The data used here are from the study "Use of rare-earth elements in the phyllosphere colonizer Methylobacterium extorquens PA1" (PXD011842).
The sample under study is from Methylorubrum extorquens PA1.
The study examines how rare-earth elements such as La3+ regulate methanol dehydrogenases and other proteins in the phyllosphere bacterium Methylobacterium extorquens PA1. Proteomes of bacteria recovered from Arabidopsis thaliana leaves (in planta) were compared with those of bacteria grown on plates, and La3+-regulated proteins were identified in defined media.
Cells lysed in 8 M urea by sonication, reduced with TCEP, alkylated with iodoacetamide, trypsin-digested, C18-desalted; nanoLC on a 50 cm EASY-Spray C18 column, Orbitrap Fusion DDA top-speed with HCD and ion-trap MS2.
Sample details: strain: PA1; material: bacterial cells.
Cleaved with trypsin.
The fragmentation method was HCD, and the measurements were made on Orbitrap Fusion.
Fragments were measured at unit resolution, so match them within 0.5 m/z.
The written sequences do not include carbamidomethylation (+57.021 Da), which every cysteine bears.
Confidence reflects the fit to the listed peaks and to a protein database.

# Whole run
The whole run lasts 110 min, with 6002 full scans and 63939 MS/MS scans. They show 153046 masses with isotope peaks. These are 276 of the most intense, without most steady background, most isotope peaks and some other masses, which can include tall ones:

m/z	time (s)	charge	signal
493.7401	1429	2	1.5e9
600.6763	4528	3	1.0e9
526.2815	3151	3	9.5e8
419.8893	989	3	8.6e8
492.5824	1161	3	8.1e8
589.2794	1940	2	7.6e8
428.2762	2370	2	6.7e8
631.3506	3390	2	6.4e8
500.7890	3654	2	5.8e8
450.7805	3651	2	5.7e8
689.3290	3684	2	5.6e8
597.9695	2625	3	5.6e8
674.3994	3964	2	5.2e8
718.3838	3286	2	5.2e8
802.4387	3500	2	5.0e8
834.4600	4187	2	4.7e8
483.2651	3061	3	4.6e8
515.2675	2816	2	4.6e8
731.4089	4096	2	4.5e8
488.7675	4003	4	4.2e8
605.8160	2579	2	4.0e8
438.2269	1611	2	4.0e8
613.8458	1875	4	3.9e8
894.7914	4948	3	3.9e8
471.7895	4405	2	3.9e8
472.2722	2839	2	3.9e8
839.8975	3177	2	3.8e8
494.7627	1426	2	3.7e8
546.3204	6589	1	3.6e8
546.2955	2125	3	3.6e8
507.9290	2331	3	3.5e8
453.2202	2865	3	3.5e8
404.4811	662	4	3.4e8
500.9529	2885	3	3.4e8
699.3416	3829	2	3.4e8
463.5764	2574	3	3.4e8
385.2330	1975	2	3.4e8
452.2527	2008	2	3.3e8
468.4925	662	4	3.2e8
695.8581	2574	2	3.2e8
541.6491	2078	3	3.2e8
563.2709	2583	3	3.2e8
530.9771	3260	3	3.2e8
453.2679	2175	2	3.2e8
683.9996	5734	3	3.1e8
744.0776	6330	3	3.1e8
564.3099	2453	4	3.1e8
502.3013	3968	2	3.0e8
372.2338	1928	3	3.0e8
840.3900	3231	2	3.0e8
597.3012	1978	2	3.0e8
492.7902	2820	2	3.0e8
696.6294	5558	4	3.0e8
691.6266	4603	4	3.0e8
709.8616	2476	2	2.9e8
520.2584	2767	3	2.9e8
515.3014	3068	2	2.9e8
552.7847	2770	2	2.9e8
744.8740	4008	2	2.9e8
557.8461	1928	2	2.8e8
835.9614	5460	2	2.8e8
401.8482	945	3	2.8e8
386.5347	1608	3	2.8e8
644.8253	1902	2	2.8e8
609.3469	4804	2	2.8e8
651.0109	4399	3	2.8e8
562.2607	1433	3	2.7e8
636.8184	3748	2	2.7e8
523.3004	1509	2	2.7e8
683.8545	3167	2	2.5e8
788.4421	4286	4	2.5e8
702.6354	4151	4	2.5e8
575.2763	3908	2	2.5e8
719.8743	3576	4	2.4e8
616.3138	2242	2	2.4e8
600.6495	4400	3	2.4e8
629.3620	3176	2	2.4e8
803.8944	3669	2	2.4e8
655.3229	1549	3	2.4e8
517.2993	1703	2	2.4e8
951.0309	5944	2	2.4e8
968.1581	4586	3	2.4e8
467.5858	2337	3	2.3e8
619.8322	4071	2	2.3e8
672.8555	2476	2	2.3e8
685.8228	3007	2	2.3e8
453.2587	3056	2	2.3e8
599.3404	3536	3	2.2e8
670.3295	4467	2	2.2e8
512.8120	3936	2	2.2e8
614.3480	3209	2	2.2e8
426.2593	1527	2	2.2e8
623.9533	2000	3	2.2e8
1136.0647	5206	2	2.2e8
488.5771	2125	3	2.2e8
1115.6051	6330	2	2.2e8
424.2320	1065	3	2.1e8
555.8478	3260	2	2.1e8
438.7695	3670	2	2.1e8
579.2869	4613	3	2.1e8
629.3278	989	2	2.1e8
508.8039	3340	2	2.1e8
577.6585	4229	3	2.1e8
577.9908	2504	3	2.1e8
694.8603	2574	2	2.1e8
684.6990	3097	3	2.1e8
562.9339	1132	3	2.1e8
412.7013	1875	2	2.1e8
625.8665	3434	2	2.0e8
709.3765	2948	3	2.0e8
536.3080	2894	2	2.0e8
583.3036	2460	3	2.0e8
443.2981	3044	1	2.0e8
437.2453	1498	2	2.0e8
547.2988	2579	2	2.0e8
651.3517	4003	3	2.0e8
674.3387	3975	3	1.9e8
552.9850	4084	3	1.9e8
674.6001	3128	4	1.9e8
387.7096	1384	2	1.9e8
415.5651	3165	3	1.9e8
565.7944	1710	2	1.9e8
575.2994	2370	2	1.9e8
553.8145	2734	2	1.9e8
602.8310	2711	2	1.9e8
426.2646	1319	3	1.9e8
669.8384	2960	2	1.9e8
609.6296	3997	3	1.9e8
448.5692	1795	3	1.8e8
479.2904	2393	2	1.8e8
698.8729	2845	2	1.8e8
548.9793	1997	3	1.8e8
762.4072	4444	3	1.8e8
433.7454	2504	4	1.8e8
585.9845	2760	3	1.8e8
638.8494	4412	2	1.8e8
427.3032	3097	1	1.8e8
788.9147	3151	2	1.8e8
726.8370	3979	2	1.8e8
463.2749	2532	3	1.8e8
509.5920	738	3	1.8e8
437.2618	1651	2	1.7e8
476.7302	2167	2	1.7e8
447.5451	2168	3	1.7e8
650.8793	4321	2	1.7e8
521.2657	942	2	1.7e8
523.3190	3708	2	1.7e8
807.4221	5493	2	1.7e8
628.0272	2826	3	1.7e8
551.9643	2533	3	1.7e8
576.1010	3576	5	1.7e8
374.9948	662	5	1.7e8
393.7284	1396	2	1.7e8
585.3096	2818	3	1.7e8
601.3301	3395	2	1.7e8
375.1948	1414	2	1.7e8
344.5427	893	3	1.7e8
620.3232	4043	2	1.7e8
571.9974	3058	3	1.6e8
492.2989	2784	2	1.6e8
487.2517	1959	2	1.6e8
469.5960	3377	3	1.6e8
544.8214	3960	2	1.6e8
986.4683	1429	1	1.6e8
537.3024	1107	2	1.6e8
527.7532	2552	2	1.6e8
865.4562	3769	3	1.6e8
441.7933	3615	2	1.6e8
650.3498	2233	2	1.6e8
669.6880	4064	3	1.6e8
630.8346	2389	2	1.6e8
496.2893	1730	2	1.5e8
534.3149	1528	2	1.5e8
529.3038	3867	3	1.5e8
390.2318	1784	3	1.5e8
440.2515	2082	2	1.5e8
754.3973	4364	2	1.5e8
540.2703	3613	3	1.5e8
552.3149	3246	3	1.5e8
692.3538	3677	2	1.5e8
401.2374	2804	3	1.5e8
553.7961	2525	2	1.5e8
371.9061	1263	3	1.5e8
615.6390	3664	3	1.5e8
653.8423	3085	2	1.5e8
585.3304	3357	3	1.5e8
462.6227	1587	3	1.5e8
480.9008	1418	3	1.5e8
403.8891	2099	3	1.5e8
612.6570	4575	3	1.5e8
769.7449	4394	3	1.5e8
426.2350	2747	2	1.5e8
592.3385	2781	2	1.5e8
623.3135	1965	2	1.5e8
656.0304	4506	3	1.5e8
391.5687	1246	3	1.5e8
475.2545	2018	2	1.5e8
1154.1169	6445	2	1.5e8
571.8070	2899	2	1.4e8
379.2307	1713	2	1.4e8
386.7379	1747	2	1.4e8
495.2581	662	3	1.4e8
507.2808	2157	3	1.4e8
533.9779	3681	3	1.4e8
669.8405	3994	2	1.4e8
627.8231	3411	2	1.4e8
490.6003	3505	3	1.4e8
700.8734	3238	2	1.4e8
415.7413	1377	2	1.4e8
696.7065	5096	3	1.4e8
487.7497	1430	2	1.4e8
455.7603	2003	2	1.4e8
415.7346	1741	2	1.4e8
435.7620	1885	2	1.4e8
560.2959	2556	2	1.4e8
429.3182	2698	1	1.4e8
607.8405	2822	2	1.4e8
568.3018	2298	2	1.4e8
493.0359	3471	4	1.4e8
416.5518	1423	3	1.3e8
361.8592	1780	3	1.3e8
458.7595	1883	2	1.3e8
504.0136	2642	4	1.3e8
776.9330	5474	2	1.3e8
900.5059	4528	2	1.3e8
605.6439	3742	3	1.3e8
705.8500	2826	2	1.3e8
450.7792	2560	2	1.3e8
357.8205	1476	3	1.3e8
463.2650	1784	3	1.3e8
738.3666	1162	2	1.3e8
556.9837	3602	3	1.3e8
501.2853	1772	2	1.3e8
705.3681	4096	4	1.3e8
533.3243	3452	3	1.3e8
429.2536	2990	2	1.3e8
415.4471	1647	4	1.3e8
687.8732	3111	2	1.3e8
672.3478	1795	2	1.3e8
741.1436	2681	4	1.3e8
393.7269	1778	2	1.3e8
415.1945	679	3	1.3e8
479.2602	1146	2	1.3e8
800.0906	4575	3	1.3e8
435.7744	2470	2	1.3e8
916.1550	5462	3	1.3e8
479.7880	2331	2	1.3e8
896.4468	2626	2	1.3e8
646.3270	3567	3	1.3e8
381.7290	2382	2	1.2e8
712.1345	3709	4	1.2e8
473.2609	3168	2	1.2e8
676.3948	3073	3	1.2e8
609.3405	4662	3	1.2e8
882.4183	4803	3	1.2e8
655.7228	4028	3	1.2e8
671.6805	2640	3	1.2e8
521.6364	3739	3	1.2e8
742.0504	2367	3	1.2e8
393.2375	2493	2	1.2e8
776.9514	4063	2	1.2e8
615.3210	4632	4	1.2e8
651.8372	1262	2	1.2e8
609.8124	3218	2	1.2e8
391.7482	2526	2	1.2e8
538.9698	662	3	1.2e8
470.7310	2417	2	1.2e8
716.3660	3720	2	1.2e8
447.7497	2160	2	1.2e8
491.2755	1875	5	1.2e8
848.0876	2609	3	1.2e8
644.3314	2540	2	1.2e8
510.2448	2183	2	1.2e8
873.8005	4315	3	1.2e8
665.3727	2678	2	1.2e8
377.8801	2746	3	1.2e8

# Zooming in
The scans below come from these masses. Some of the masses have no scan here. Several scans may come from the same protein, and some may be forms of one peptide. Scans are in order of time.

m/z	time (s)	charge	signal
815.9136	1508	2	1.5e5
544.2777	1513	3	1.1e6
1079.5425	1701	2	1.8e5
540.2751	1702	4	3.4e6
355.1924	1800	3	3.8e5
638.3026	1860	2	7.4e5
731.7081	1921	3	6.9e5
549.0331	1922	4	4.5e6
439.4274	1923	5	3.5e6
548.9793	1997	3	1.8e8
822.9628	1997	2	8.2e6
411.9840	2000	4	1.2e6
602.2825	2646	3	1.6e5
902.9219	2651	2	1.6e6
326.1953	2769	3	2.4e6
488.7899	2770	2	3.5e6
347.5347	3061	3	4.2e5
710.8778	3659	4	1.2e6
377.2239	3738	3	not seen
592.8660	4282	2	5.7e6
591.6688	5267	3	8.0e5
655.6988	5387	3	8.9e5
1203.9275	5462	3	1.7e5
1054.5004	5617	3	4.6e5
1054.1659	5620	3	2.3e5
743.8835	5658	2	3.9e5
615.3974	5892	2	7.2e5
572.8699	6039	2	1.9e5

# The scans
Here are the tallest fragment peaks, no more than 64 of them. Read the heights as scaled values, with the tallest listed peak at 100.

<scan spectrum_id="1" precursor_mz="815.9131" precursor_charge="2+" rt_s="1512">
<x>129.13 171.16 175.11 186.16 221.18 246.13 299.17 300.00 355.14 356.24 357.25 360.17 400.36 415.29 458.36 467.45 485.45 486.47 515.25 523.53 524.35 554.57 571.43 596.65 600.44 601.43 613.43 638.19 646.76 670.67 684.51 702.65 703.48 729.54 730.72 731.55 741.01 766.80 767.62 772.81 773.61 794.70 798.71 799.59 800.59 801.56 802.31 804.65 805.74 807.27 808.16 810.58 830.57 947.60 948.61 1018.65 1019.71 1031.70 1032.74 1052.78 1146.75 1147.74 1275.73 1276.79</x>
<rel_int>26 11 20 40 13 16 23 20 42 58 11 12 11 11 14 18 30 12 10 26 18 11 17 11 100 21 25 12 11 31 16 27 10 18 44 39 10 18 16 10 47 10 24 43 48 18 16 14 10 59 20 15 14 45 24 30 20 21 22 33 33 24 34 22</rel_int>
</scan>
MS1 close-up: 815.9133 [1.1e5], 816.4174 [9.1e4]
Fragment assignments:
  171.16 b2
  175.11 y1
  356.24 b4
  357.25 b4+i
  467.45 b5-H2O
  485.45 b5
  486.47 b5+i
  600.44 y5
  601.43 y5+i
  613.43 b6
  684.51 b7
  702.65 y12^2
  729.54 y6
  766.80 y14^2
  800.59 y7
  801.56 y7+i
  807.27 p-H2O^2
  947.60 y8
  948.61 y8+i
  1018.65 y9
  1019.71 y9+i
  1031.70 b10
  1146.75 y10
  1147.74 y10+i
  1275.73 y11
  1276.79 y11+i
Call: VAGKEQAFAEPQEAR, firm, 99%

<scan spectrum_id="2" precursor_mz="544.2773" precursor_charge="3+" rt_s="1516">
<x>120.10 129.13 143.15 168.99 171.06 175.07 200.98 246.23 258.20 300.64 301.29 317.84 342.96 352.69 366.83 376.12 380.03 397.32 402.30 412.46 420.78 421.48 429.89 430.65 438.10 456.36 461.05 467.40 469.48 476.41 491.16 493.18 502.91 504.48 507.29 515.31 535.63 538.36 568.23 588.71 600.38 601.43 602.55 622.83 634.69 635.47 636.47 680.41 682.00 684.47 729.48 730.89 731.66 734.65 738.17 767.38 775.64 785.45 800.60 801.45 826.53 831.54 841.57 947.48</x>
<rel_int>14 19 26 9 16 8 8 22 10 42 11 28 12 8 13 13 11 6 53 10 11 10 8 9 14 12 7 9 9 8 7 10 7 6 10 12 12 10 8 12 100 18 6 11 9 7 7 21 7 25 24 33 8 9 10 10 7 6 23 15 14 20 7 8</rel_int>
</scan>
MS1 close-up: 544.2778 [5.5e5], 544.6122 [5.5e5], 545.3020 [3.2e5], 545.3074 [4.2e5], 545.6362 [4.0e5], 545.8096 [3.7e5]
Same neutral mass as scan 1, at another charge and at about the same time. Shared peaks include that scan's b7, y1, y5, y6, y7 and y8.
Fragment assignments:
  120.10 immonium F
  143.15 a2
  175.07 y1
  246.23 y2
  300.64 y5^2
  342.96 b7^2
  600.38 y5
  601.43 y5+i
  684.47 b7
  729.48 y6
  730.89 y13^2
  800.60 y7
  801.45 y7+i
  831.54 b8
  947.48 y8
Call: VAGKEQAFAEPQEAR, firm, 99%

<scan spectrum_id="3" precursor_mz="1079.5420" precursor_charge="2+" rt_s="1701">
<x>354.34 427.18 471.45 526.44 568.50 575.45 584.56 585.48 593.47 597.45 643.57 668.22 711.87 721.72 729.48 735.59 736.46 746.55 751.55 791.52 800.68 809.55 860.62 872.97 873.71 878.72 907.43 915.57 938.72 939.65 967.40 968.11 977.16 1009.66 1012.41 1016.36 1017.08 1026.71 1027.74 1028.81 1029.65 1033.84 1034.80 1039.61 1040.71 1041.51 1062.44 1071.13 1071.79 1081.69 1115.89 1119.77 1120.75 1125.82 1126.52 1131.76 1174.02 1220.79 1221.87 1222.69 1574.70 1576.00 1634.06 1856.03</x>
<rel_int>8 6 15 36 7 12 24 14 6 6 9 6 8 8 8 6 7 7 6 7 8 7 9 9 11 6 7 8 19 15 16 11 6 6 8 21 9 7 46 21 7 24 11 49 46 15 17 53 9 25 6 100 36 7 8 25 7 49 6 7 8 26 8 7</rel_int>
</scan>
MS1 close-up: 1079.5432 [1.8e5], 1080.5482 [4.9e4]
Fragment assignments:
  354.34 b3
  471.45 y4
  526.44 b5
  584.56 y5
  791.52 b8-H2O
  800.68 y7
  809.55 b8
  938.72 b9
  967.40 y18^2
  1009.66 y9-NH3
  1026.71 y9
  1220.79 y11
  1221.87 y11+i
  1576.00 y14
  1856.03 b18
Call: KPKGDGPEEPPPETDLPAQR, firm, 99%

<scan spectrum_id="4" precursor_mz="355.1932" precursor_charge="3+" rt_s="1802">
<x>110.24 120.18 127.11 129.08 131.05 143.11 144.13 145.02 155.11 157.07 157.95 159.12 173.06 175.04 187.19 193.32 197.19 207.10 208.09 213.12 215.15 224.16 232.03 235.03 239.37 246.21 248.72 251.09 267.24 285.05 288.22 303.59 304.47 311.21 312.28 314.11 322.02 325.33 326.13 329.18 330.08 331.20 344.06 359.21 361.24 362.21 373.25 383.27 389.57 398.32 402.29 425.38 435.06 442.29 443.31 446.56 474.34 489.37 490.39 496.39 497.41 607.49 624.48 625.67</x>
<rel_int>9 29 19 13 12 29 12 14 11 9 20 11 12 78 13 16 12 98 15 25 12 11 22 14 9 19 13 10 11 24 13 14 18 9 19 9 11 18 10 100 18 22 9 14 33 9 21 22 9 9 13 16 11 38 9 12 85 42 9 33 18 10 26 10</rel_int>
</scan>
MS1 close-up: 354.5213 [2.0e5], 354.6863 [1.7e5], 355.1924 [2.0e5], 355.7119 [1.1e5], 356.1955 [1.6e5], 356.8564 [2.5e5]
Fragment assignments:
  155.11 b2-H2O
  173.06 b2
  175.04 y1
  246.21 y2
  383.27 y3
  446.56 y8^2
  496.39 y4
  624.48 y5
  625.67 y5+i
Call: DGPGLQLHAR, firm, 99%

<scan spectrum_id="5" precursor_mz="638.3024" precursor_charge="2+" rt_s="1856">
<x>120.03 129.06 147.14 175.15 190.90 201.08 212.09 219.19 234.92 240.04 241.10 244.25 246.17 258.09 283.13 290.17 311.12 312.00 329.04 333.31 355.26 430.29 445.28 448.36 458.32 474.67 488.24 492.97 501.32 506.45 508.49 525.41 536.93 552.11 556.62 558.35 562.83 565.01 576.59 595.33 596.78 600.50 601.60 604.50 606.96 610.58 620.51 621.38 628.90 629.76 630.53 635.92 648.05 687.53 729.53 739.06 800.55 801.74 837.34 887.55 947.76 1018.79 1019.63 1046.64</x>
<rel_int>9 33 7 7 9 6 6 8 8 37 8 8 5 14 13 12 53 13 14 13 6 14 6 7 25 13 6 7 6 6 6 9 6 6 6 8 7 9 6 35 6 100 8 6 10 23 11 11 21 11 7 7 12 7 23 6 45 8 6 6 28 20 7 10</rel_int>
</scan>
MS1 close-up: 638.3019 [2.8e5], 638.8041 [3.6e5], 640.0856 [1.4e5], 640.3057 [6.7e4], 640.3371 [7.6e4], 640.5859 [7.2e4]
Relative to scan 2, the neutral mass is about 355.22 Da lighter. The peaks in common include scan 2's y1, y2, y5, y6, y7 and y8.
Fragment assignments:
  120.03 immonium F
  175.15 y1
  246.17 y2
  258.09 b2
  311.12 b3-H2O
  448.36 a4
  458.32 b4-H2O
  474.67 y8^2
  565.01 y10-H2O^2
  600.50 y5
  601.60 y5+i
  729.53 y6
  800.55 y7
  801.74 y7+i
  947.76 y8
  1018.79 y9
  1019.63 y9+i
Call: EQAFAEPQEAR, firm, 99%

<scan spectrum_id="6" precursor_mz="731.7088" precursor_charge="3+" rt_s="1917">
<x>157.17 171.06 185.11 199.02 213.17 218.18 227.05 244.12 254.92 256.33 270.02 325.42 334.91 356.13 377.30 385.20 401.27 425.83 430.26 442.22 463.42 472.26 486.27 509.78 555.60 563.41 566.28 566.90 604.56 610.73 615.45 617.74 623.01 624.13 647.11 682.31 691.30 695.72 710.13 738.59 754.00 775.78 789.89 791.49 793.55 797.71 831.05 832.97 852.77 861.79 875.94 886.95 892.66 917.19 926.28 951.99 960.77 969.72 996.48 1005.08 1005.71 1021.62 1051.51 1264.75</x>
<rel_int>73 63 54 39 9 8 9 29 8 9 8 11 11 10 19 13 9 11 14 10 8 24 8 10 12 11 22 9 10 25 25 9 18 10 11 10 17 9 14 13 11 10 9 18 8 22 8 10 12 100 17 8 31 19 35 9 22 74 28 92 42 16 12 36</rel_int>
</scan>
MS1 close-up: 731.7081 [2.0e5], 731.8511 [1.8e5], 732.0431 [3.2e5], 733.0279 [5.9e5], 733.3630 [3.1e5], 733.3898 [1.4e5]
Fragment assignments:
  157.17 a2
  185.11 b2
  463.42 y4-NH3
  472.26 b5
  604.56 y10^2
  754.00 y13^2
  797.71 y14^2
  832.97 y15^2
  861.79 y16^2
  926.28 y17^2
  969.72 y18^2
  1005.08 y19^2
  1051.51 y9
Call: ALASEGASALDRPISHHMTTK, firm, 99%

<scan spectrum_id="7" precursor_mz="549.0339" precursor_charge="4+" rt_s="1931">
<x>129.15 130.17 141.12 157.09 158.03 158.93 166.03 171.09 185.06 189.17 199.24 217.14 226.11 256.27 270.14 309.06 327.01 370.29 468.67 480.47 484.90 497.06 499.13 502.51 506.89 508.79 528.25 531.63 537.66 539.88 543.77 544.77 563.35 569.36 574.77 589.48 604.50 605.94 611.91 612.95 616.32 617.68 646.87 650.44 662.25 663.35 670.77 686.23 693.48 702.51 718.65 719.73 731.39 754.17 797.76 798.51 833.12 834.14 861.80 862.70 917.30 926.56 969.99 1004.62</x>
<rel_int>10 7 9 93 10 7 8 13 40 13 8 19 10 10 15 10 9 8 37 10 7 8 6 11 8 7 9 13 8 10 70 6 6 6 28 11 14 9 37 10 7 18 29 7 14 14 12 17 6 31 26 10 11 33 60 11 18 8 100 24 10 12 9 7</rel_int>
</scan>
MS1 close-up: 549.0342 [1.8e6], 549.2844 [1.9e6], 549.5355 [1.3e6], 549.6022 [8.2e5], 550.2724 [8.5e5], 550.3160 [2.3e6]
The same neutral mass as scan 6, in a different charge state and at about the same time. Shared peaks include that scan's b2, y10^2, y14^2, y15^2 and y16^2.
Fragment assignments:
  157.09 a2
  185.06 b2
  309.06 y5^2
  484.90 b11-H2O^2
  574.77 y16^3
  604.50 y10^2
  646.87 y18^3
  662.25 y11^2
  718.65 y12^2
  754.17 y6 or y13^2
  797.76 y14^2
  833.12 y15^2
  861.80 y16^2
Call: ALASEGASALDRPISHHMTTK, firm, 99%

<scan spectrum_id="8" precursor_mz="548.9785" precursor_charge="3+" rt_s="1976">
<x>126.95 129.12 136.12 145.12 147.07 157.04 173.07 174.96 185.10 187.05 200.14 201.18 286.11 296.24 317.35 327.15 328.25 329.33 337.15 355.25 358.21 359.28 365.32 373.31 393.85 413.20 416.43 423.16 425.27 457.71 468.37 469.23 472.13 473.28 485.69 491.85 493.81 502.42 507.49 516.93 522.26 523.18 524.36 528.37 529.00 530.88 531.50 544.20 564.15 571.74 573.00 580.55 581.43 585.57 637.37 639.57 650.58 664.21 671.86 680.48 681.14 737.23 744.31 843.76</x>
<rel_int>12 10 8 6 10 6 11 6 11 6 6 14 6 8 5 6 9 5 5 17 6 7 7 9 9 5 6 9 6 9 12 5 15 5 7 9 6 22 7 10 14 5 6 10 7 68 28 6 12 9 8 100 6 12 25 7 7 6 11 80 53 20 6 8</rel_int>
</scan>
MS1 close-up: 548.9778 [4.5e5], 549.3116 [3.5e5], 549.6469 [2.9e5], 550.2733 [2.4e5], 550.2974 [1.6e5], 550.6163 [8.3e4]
Fragment assignments:
  129.12 y1-H2O
  145.12 a2
  147.07 y1
  173.07 b2
  200.14 y2-H2O
  201.18 y2-NH3
  286.11 b3
  328.25 y3-H2O
  355.25 b4-H2O
  373.31 b4
  468.37 b5-H2O
  491.85 y14^3
  502.42 y9^2
  530.88 y10^2
  580.55 y11^2
  637.37 y12^2
  650.58 b13^2
  680.48 y13^2
  737.23 y14^2
Call: GDLSLVGPRPHAVQAK, firm, 99%

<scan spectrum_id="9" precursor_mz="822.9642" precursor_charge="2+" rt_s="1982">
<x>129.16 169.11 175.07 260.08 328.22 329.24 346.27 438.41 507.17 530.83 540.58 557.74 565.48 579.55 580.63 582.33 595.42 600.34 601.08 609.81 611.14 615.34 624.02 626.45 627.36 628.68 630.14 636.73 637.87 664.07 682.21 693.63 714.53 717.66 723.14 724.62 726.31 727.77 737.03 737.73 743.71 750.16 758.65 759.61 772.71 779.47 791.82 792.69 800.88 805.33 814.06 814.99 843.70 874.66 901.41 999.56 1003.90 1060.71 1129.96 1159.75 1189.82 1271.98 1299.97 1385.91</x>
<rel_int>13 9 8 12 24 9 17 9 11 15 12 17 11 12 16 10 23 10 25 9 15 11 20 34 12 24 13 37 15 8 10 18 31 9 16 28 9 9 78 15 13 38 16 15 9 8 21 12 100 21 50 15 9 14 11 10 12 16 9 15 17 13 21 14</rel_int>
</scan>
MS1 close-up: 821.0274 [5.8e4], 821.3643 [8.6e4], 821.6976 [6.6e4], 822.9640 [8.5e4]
Same neutral mass as scan 8, in a different charge state and at about the same time. The peaks in common include that scan's y10^2, y11^2 and y14^2.
Fragment assignments:
  129.16 y1-H2O
  328.22 y3-H2O
  346.27 y3
  530.83 y10^2
  580.63 y11^2
  601.08 b12^2
  636.73 y12^2
  714.53 b14^2
  737.03 y14^2
  750.16 b15^2 or y7
  814.06 p-H2O^2
  1060.71 y10
  1159.75 y11
  1299.97 b13
Call: GDLSLVGPRPHAVQAK, good, 95%

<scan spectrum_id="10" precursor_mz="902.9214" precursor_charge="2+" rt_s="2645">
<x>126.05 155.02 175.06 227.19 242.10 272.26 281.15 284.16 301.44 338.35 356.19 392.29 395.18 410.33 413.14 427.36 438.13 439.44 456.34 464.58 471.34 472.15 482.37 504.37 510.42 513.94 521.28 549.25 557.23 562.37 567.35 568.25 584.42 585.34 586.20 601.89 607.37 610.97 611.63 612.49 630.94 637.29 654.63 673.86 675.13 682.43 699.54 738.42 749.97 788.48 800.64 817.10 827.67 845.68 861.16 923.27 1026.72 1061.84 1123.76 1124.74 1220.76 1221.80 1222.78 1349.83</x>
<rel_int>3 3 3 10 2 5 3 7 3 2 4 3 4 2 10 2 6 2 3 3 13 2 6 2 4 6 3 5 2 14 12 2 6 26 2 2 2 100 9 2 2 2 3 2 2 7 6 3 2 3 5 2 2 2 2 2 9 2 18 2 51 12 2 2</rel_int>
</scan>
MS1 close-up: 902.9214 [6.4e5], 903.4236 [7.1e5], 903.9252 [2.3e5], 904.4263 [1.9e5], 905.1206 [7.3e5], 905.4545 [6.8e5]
Relative to scan 3, this peptide measures about 353.24 Da lighter. The peaks in common include that scan's y4, y5, y7, y9 and y11. Shifted by that mass: scan 3's b8 to 456.34 (b5 here), b9 to 585.34 (b6 here).
Fragment assignments:
  456.34 b5
  471.34 y4
  472.15 y4+i
  513.94 y9^2
  562.37 y10^2
  567.35 b6-H2O
  568.25 b6-H2O+i
  584.42 y5
  585.34 b6
  586.20 b6+i
  610.97 y11^2
  682.43 b7
  699.54 y6
  800.64 y7
  817.10 y15^2
  1026.72 y9
  1123.76 y10
  1124.74 y10+i
  1220.76 y11
  1221.80 y11+i
  1349.83 y12
Call: GDGPEEPPPETDLPAQR, firm, 99%

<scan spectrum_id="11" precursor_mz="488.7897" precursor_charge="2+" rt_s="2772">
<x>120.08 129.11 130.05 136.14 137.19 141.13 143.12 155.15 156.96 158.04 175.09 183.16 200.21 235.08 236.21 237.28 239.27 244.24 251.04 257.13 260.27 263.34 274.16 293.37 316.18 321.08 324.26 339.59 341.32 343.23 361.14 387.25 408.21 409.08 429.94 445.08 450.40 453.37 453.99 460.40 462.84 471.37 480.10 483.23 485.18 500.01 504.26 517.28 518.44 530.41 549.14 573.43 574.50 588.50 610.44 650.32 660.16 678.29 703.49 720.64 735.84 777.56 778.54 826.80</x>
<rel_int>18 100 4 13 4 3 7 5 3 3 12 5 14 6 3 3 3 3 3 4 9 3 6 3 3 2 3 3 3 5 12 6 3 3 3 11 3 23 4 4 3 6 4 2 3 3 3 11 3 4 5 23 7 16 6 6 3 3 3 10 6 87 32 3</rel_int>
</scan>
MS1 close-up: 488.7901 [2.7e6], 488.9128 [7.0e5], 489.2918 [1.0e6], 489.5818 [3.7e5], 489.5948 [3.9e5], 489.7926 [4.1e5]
Fragment assignments:
  120.08 immonium F
  175.09 y1
  183.16 b2-NH3
  200.21 b2
  239.27 b3-H2O
  274.16 y2
  361.14 y5^2
  453.37 y7^2
  573.43 y4
  574.50 y4+i
  720.64 y5
  777.56 y6
  778.54 y6+i
Call: AKGFWIVR, firm, 99%

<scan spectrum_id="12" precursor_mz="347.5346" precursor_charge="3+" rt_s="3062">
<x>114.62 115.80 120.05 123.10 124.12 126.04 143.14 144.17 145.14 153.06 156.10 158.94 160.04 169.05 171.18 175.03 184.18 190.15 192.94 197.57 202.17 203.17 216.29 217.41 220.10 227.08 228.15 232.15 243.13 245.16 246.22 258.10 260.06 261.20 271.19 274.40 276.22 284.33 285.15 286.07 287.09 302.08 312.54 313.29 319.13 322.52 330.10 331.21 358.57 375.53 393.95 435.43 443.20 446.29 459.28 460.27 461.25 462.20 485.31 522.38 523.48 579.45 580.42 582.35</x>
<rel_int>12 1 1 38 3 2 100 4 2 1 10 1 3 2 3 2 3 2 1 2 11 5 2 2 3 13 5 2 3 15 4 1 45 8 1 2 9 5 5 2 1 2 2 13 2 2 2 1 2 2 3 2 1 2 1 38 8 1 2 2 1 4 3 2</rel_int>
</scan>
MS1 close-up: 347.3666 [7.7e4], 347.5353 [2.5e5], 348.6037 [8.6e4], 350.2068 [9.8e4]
Fragment assignments: nothing assigned
Call: unknown

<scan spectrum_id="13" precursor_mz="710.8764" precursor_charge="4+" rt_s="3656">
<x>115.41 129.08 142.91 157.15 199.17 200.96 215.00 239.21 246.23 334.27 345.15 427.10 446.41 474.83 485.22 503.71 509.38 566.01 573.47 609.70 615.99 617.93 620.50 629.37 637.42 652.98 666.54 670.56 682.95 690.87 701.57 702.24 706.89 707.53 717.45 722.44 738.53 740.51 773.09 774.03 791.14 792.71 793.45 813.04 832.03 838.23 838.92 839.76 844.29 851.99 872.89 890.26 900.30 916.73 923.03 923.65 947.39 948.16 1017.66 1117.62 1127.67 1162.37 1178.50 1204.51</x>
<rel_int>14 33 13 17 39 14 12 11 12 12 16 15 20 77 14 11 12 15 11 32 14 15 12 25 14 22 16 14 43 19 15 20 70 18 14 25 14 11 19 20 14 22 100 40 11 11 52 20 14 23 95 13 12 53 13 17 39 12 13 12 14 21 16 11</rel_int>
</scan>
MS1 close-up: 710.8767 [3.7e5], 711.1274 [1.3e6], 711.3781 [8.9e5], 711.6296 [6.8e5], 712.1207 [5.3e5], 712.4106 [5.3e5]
Fragment assignments: nothing assigned
Call: no peptide assigned

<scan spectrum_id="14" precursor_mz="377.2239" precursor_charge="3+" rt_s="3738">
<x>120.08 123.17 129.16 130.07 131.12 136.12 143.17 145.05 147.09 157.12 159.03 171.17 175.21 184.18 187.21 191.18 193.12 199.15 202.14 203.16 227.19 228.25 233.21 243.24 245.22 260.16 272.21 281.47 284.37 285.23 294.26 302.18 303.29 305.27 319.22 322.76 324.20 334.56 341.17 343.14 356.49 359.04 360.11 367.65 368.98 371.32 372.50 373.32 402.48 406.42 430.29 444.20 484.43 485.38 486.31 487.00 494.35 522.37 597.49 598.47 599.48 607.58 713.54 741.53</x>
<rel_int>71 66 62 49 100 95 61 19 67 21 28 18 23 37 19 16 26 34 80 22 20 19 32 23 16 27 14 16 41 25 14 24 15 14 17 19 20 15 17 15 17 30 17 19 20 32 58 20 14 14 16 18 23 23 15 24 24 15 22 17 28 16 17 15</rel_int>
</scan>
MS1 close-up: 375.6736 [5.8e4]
Fragment assignments:
  129.16 y1-H2O
  131.12 a2
  147.09 y1
  159.03 b2
  260.16 y2
  272.21 b3
  322.76 y5^2
  371.32 p-H2O^3
  372.50 y6^2
Call: SAIDVRDLLK, good, 85%

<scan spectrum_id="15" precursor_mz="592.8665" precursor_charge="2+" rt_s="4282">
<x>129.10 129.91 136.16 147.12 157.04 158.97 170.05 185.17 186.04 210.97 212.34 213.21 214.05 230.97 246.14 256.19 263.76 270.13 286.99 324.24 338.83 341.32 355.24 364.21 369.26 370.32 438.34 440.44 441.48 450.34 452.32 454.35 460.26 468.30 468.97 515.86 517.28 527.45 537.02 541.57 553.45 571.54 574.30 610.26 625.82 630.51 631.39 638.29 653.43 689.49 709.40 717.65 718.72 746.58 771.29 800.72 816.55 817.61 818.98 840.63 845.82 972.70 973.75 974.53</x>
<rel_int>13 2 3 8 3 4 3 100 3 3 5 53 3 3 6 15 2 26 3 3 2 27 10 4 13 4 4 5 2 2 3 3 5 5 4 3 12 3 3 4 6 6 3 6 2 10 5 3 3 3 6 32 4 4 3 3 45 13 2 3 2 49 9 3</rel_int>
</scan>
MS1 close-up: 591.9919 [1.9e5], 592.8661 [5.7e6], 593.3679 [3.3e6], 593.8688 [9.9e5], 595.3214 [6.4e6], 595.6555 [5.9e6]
Fragment assignments:
  129.10 y1-H2O
  147.12 y1
  185.17 a2
  213.21 b2
  246.14 y2
  270.13 b3
  341.32 a4
  369.26 b4
  370.32 b4+i
  440.44 a5
  450.34 b5-H2O
  460.26 y4
  468.30 b5
  517.28 y5
  630.51 y6
  631.39 y6+i
  717.65 y7
  718.72 y7+i
  816.55 y8
  817.61 y8+i
  840.63 b9
  972.70 y10
  973.75 y10+i
Call: LVGVVSIGDVVK, firm, 99%

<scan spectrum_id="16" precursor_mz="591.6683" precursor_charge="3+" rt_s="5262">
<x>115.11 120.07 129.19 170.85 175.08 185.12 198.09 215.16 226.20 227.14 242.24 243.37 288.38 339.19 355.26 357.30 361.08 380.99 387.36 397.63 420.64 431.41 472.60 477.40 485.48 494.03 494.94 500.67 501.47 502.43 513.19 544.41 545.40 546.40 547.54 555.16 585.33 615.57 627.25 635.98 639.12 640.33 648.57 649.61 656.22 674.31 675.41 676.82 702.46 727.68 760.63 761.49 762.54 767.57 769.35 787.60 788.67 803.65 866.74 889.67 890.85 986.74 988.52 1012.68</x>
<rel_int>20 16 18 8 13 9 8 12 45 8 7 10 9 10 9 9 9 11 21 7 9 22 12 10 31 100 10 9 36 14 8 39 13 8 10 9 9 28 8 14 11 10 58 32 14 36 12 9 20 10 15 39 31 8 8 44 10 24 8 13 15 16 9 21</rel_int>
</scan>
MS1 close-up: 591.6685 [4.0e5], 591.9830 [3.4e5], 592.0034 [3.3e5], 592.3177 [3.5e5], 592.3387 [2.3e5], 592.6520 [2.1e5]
Fragment assignments:
  120.07 immonium F
  288.38 y2
  387.36 y3
  494.03 y8^2
  501.47 y4
  502.43 y4+i
  648.57 y5
  649.61 y5+i
  761.49 y6
  787.60 b7
  788.67 b7+i
  866.74 b8-H2O
  889.67 y7
  986.74 y8
  1012.68 b9
Call: KTSLDELPQLFNVIR, firm, 99%

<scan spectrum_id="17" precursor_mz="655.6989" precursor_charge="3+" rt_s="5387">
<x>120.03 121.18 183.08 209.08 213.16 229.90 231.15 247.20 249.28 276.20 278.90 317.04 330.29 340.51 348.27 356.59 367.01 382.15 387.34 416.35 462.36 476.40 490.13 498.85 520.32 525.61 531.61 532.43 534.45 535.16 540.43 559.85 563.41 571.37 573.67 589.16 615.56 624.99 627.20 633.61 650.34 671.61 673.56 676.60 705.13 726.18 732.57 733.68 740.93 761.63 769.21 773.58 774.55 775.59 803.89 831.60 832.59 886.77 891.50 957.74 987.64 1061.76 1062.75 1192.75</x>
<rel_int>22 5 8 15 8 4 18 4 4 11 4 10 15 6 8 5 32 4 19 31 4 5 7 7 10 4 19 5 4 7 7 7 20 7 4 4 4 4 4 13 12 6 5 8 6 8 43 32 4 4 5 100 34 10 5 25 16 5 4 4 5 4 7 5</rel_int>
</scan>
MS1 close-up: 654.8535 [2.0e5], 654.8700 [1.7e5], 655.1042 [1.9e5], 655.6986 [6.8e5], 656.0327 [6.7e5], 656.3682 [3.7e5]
Fragment assignments:
  120.03 immonium F
  209.08 b2
  276.20 y2
  367.01 b7^2
  416.35 b8^2
  476.40 y4
  490.13 b9^2
  520.32 b5
  531.61 b10-H2O^2
  540.43 b10^2
  563.41 y5
  633.61 b6
  676.60 y6
  732.57 b7
  773.58 y7
  774.55 y7+i
  831.60 b8
  832.59 b8+i
  886.77 y8
  987.64 y9
  1061.76 b10-H2O
  1192.75 b11
Call: HAPVDLVVFTLPISAETR, firm, 99%

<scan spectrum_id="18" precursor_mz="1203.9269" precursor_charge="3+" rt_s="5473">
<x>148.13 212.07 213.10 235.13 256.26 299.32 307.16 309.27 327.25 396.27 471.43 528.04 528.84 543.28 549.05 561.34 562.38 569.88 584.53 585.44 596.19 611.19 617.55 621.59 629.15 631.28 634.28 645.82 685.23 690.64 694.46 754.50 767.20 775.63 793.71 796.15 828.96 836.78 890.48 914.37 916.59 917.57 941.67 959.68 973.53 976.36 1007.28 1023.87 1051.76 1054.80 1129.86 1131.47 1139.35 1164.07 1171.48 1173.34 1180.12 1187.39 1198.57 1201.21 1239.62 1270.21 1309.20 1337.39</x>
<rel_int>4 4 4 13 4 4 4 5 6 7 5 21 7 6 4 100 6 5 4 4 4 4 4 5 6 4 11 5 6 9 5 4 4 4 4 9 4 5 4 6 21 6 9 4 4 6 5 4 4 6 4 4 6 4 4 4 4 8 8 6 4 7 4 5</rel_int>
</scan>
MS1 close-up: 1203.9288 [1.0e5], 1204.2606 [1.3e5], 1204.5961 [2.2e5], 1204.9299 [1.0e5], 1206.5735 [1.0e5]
Fragment assignments:
  148.13 y1
  235.13 y2
  528.04 b11^2
  561.34 y6
  562.38 y6+i
  634.28 b13^2
  690.64 b14^2
  941.67 b10
  973.53 y10
Call: ALQKGGAEADILVIEGYDGPQPVVSEPSPMPGTASE, good, 90%

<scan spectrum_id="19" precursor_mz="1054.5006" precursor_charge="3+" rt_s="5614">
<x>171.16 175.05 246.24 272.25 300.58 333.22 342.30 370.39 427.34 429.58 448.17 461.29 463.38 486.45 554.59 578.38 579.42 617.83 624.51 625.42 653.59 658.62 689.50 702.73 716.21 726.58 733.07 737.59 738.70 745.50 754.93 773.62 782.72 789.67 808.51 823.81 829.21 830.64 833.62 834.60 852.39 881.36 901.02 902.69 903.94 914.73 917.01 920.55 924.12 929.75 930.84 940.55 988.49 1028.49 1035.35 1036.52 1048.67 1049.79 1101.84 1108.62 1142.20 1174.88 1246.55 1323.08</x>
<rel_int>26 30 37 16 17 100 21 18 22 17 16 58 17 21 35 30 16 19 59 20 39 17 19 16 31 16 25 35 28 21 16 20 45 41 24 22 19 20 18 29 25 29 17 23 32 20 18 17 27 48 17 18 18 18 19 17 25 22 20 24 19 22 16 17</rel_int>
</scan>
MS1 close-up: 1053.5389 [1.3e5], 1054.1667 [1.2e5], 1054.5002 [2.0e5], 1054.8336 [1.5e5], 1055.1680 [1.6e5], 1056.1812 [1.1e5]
Fragment assignments:
  175.05 y1
  246.24 y2
  333.22 y3
  342.30 b3
  461.29 y4
  554.59 b5
  624.51 y5
  625.42 y5+i
  653.59 b6
  737.59 y6
  782.72 b7
  789.67 b14^2
  834.60 y7-H2O
  852.39 y7
  929.75 b8
  930.84 b8+i
Call: ARNVIVEFPSYDDALACWNSDLYQSAR isolated at M+1, firm, 99%

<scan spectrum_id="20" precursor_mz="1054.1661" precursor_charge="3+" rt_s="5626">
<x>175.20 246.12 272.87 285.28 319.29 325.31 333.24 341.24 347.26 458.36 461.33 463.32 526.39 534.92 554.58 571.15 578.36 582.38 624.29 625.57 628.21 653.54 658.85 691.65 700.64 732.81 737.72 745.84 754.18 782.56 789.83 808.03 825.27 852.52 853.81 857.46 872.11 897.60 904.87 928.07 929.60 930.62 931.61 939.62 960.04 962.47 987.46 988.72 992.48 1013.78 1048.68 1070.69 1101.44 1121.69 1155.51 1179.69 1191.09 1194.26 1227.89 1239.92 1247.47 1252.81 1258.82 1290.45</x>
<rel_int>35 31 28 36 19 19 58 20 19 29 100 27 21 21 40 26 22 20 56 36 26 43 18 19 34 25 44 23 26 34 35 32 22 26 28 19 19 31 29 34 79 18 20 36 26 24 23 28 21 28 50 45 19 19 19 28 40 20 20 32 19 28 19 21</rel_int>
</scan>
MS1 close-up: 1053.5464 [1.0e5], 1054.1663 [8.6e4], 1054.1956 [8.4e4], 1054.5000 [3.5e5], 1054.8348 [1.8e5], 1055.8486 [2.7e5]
Fragment assignments:
  175.20 y1
  246.12 y2
  325.31 b3-NH3
  333.24 y3
  461.33 y4
  526.39 a5
  554.58 b5
  624.29 y5
  653.54 b6
  700.64 y11^2
  737.72 y6
  754.18 b13^2
  782.56 b7
  789.83 b14^2
  852.52 y7
  929.60 b8
  930.62 b8+i
  939.62 y8
  1155.51 b20^2
  1239.92 y10
  1258.82 b11-H2O
Call: ARNVIVEFPSYDDALACWNSDLYQSAR, firm, 99%

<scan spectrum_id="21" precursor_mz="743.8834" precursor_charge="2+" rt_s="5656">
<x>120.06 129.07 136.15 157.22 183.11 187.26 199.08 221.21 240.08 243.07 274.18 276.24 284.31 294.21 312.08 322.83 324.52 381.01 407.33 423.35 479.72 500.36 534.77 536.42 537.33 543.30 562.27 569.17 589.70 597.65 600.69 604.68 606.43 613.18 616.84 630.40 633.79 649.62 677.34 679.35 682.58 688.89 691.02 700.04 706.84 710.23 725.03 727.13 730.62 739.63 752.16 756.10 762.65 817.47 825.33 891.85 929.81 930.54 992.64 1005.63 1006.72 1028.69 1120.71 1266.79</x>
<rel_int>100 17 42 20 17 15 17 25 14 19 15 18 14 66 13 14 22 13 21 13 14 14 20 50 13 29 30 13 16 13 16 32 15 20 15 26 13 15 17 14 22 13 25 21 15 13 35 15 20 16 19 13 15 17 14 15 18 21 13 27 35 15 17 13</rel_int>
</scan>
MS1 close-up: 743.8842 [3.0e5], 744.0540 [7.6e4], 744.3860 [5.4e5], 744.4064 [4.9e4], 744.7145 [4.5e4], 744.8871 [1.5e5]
Fragment assignments:
  120.06 immonium F
  129.07 y1-H2O
  221.21 b2
  276.24 y2-H2O
  294.21 y2
  407.33 y3
  536.42 y4
  537.33 y4+i
  762.65 y6
  1005.63 y8
  1266.79 y10
Call: YGFNNELIEIFK, firm, 99%

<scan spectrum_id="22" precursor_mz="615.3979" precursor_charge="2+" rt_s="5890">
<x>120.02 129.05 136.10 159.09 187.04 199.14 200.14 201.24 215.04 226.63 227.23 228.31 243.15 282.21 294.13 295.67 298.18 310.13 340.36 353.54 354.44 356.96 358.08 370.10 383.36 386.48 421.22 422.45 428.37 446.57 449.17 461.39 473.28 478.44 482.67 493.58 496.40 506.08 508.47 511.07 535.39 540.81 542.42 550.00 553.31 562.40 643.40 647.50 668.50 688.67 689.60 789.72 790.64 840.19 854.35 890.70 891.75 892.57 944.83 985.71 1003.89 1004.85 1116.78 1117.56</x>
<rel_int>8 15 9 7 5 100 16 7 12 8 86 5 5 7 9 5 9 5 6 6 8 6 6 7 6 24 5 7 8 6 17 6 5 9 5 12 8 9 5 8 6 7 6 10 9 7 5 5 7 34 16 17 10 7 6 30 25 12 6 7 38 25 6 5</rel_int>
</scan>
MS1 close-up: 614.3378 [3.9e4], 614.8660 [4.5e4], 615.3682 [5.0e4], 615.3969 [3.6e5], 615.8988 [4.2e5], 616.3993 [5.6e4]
Fragment assignments:
  129.05 y1-H2O
  199.14 a2
  227.23 b2
  294.13 y2
  340.36 b3
  386.48 y7-H2O^2
  461.39 y4-NH3
  478.44 y4
  493.58 y9-H2O^2
  542.42 b5
  550.00 y10-H2O^2
  688.67 y6
  689.60 y6+i
  789.72 y7
  790.64 y7+i
  890.70 y8
  985.71 y9-H2O
  1003.89 y9
  1004.85 y9+i
  1116.78 y10
Call: ILLTTPLALFK, firm, 99%

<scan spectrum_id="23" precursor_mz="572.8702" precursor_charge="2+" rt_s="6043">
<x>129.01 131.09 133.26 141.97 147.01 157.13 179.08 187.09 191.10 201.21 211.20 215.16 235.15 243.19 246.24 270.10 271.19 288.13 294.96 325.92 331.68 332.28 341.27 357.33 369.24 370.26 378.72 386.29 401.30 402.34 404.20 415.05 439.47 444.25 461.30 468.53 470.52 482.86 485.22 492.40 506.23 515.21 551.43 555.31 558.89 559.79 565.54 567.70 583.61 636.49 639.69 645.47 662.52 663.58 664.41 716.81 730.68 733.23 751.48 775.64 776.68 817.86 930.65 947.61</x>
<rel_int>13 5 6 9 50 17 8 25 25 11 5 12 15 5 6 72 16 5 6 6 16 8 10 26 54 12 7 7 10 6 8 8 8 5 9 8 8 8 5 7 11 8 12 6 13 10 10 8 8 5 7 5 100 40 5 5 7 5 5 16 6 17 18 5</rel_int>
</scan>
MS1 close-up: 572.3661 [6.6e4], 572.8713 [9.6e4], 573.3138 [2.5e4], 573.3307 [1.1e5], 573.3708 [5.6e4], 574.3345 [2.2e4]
Fragment assignments:
  147.01 y1
  187.09 a2
  215.16 b2
  243.19 y2-NH3
  357.33 y3
  470.52 y4
  583.61 y5
  930.65 y8
Call: LTLSFLLPLK, firm, 99%

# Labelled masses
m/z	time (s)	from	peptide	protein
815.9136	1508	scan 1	VAGKEQAFAEPQEAR	DUF1007 family protein (A0AAX3WJ03)
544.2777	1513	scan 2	VAGKEQAFAEPQEAR	DUF1007 family protein (A0AAX3WJ03)
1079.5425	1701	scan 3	KPKGDGPEEPPPETDLPAQR	Colicin V synthesis protein (A0A1S1P762)
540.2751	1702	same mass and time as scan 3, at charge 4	KPKGDGPEEPPPETDLPAQR	Colicin V synthesis protein (A0A1S1P762)
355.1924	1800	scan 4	DGPGLQLHAR	RNA pseudouridine synthase (A0AAX3W931)
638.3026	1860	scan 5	EQAFAEPQEAR	DUF1007 family protein (A0AAX3WJ03)
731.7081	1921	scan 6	ALASEGASALDRPISHHMTTK	CBS domain-containing protein (A0AAX3WL81)
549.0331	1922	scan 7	ALASEGASALDRPISHHMTTK	CBS domain-containing protein (A0AAX3WL81)
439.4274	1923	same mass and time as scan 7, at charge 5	ALASEGASALDRPISHHMTTK	CBS domain-containing protein (A0AAX3WL81)
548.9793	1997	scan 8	GDLSLVGPRPHAVQAK	Undecaprenyl-phosphate glucose phosphotransferase (A0AAX3WMZ3)
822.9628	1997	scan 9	GDLSLVGPRPHAVQAK	Undecaprenyl-phosphate glucose phosphotransferase (A0AAX3WMZ3)
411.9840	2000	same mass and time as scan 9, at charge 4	GDLSLVGPRPHAVQAK	Undecaprenyl-phosphate glucose phosphotransferase (A0AAX3WMZ3)
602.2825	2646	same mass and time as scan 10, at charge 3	GDGPEEPPPETDLPAQR	Colicin V synthesis protein (A0A1S1P762)
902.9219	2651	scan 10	GDGPEEPPPETDLPAQR	Colicin V synthesis protein (A0A1S1P762)
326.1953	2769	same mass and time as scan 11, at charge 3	AKGFWIVR	pyrF
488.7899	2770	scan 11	AKGFWIVR	pyrF
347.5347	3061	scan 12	unassigned	-
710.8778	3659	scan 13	unassigned	-
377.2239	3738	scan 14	SAIDVRDLLK	Undecaprenyl-phosphate glucose phosphotransferase (A0AAX3WMZ3)
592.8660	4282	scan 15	LVGVVSIGDVVK	CBS domain-containing protein (A0AAX3WL81)
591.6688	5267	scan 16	KTSLDELPQLFNVIR	Undecaprenyl-phosphate glucose phosphotransferase (A0AAX3WMZ3)
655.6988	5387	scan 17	HAPVDLVVFTLPISAETR	Undecaprenyl-phosphate glucose phosphotransferase (A0AAX3WMZ3)
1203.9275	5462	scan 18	ALQKGGAEADILVIEGYDGPQPVVSEPSPMPGTASE	pyrF
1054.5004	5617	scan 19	ARNVIVEFPSYDDALACWNSDLYQSAR isolated at M+1	pyrF
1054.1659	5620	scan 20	ARNVIVEFPSYDDALACWNSDLYQSAR	pyrF
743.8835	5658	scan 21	YGFNNELIEIFK	Undecaprenyl-phosphate glucose phosphotransferase (A0AAX3WMZ3)
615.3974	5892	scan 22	ILLTTPLALFK	Undecaprenyl-phosphate glucose phosphotransferase (A0AAX3WMZ3)
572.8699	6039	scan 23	LTLSFLLPLK	DUF1007 family protein (A0AAX3WJ03)

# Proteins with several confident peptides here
- Scans 1, 2, 5 and 23: 3 peptides of DUF1007 family protein (KEC54_08185, A0AAX3WJ03, Methylorubrum extorquens). These scans cover residues 105-119 and 127-136 of its 225 residues.
- Scans 3 and 10: 2 peptides of Colicin V synthesis protein (BK022_08990, A0A1S1P762, Methylorubrum extorquens). These scans cover residues 168-187 of its 197 residues.
- Scans 6, 7 and 15: 2 peptides of CBS domain-containing protein (KEC54_12770, A0AAX3WL81, Methylorubrum extorquens). These scans cover residues 59-79 and 112-123 of its 143 residues.
- Scans 8, 9, 14, 16, 17, 21 and 22: 6 peptides of Undecaprenyl-phosphate glucose phosphotransferase (KEC54_10490, A0AAX3WMZ3, Methylorubrum extorquens). These scans cover residues 2-11, 252-269, 365-376, 409-439 and 503-513 of its 518 residues.
- Scans 11, 18, 19 and 20: 3 peptides of Orotidine 5'-phosphate decarboxylase (pyrF, A0A2N9AUU1, Methylorubrum extorquens). These scans cover residues 236-243 and 286-348 of its 348 residues.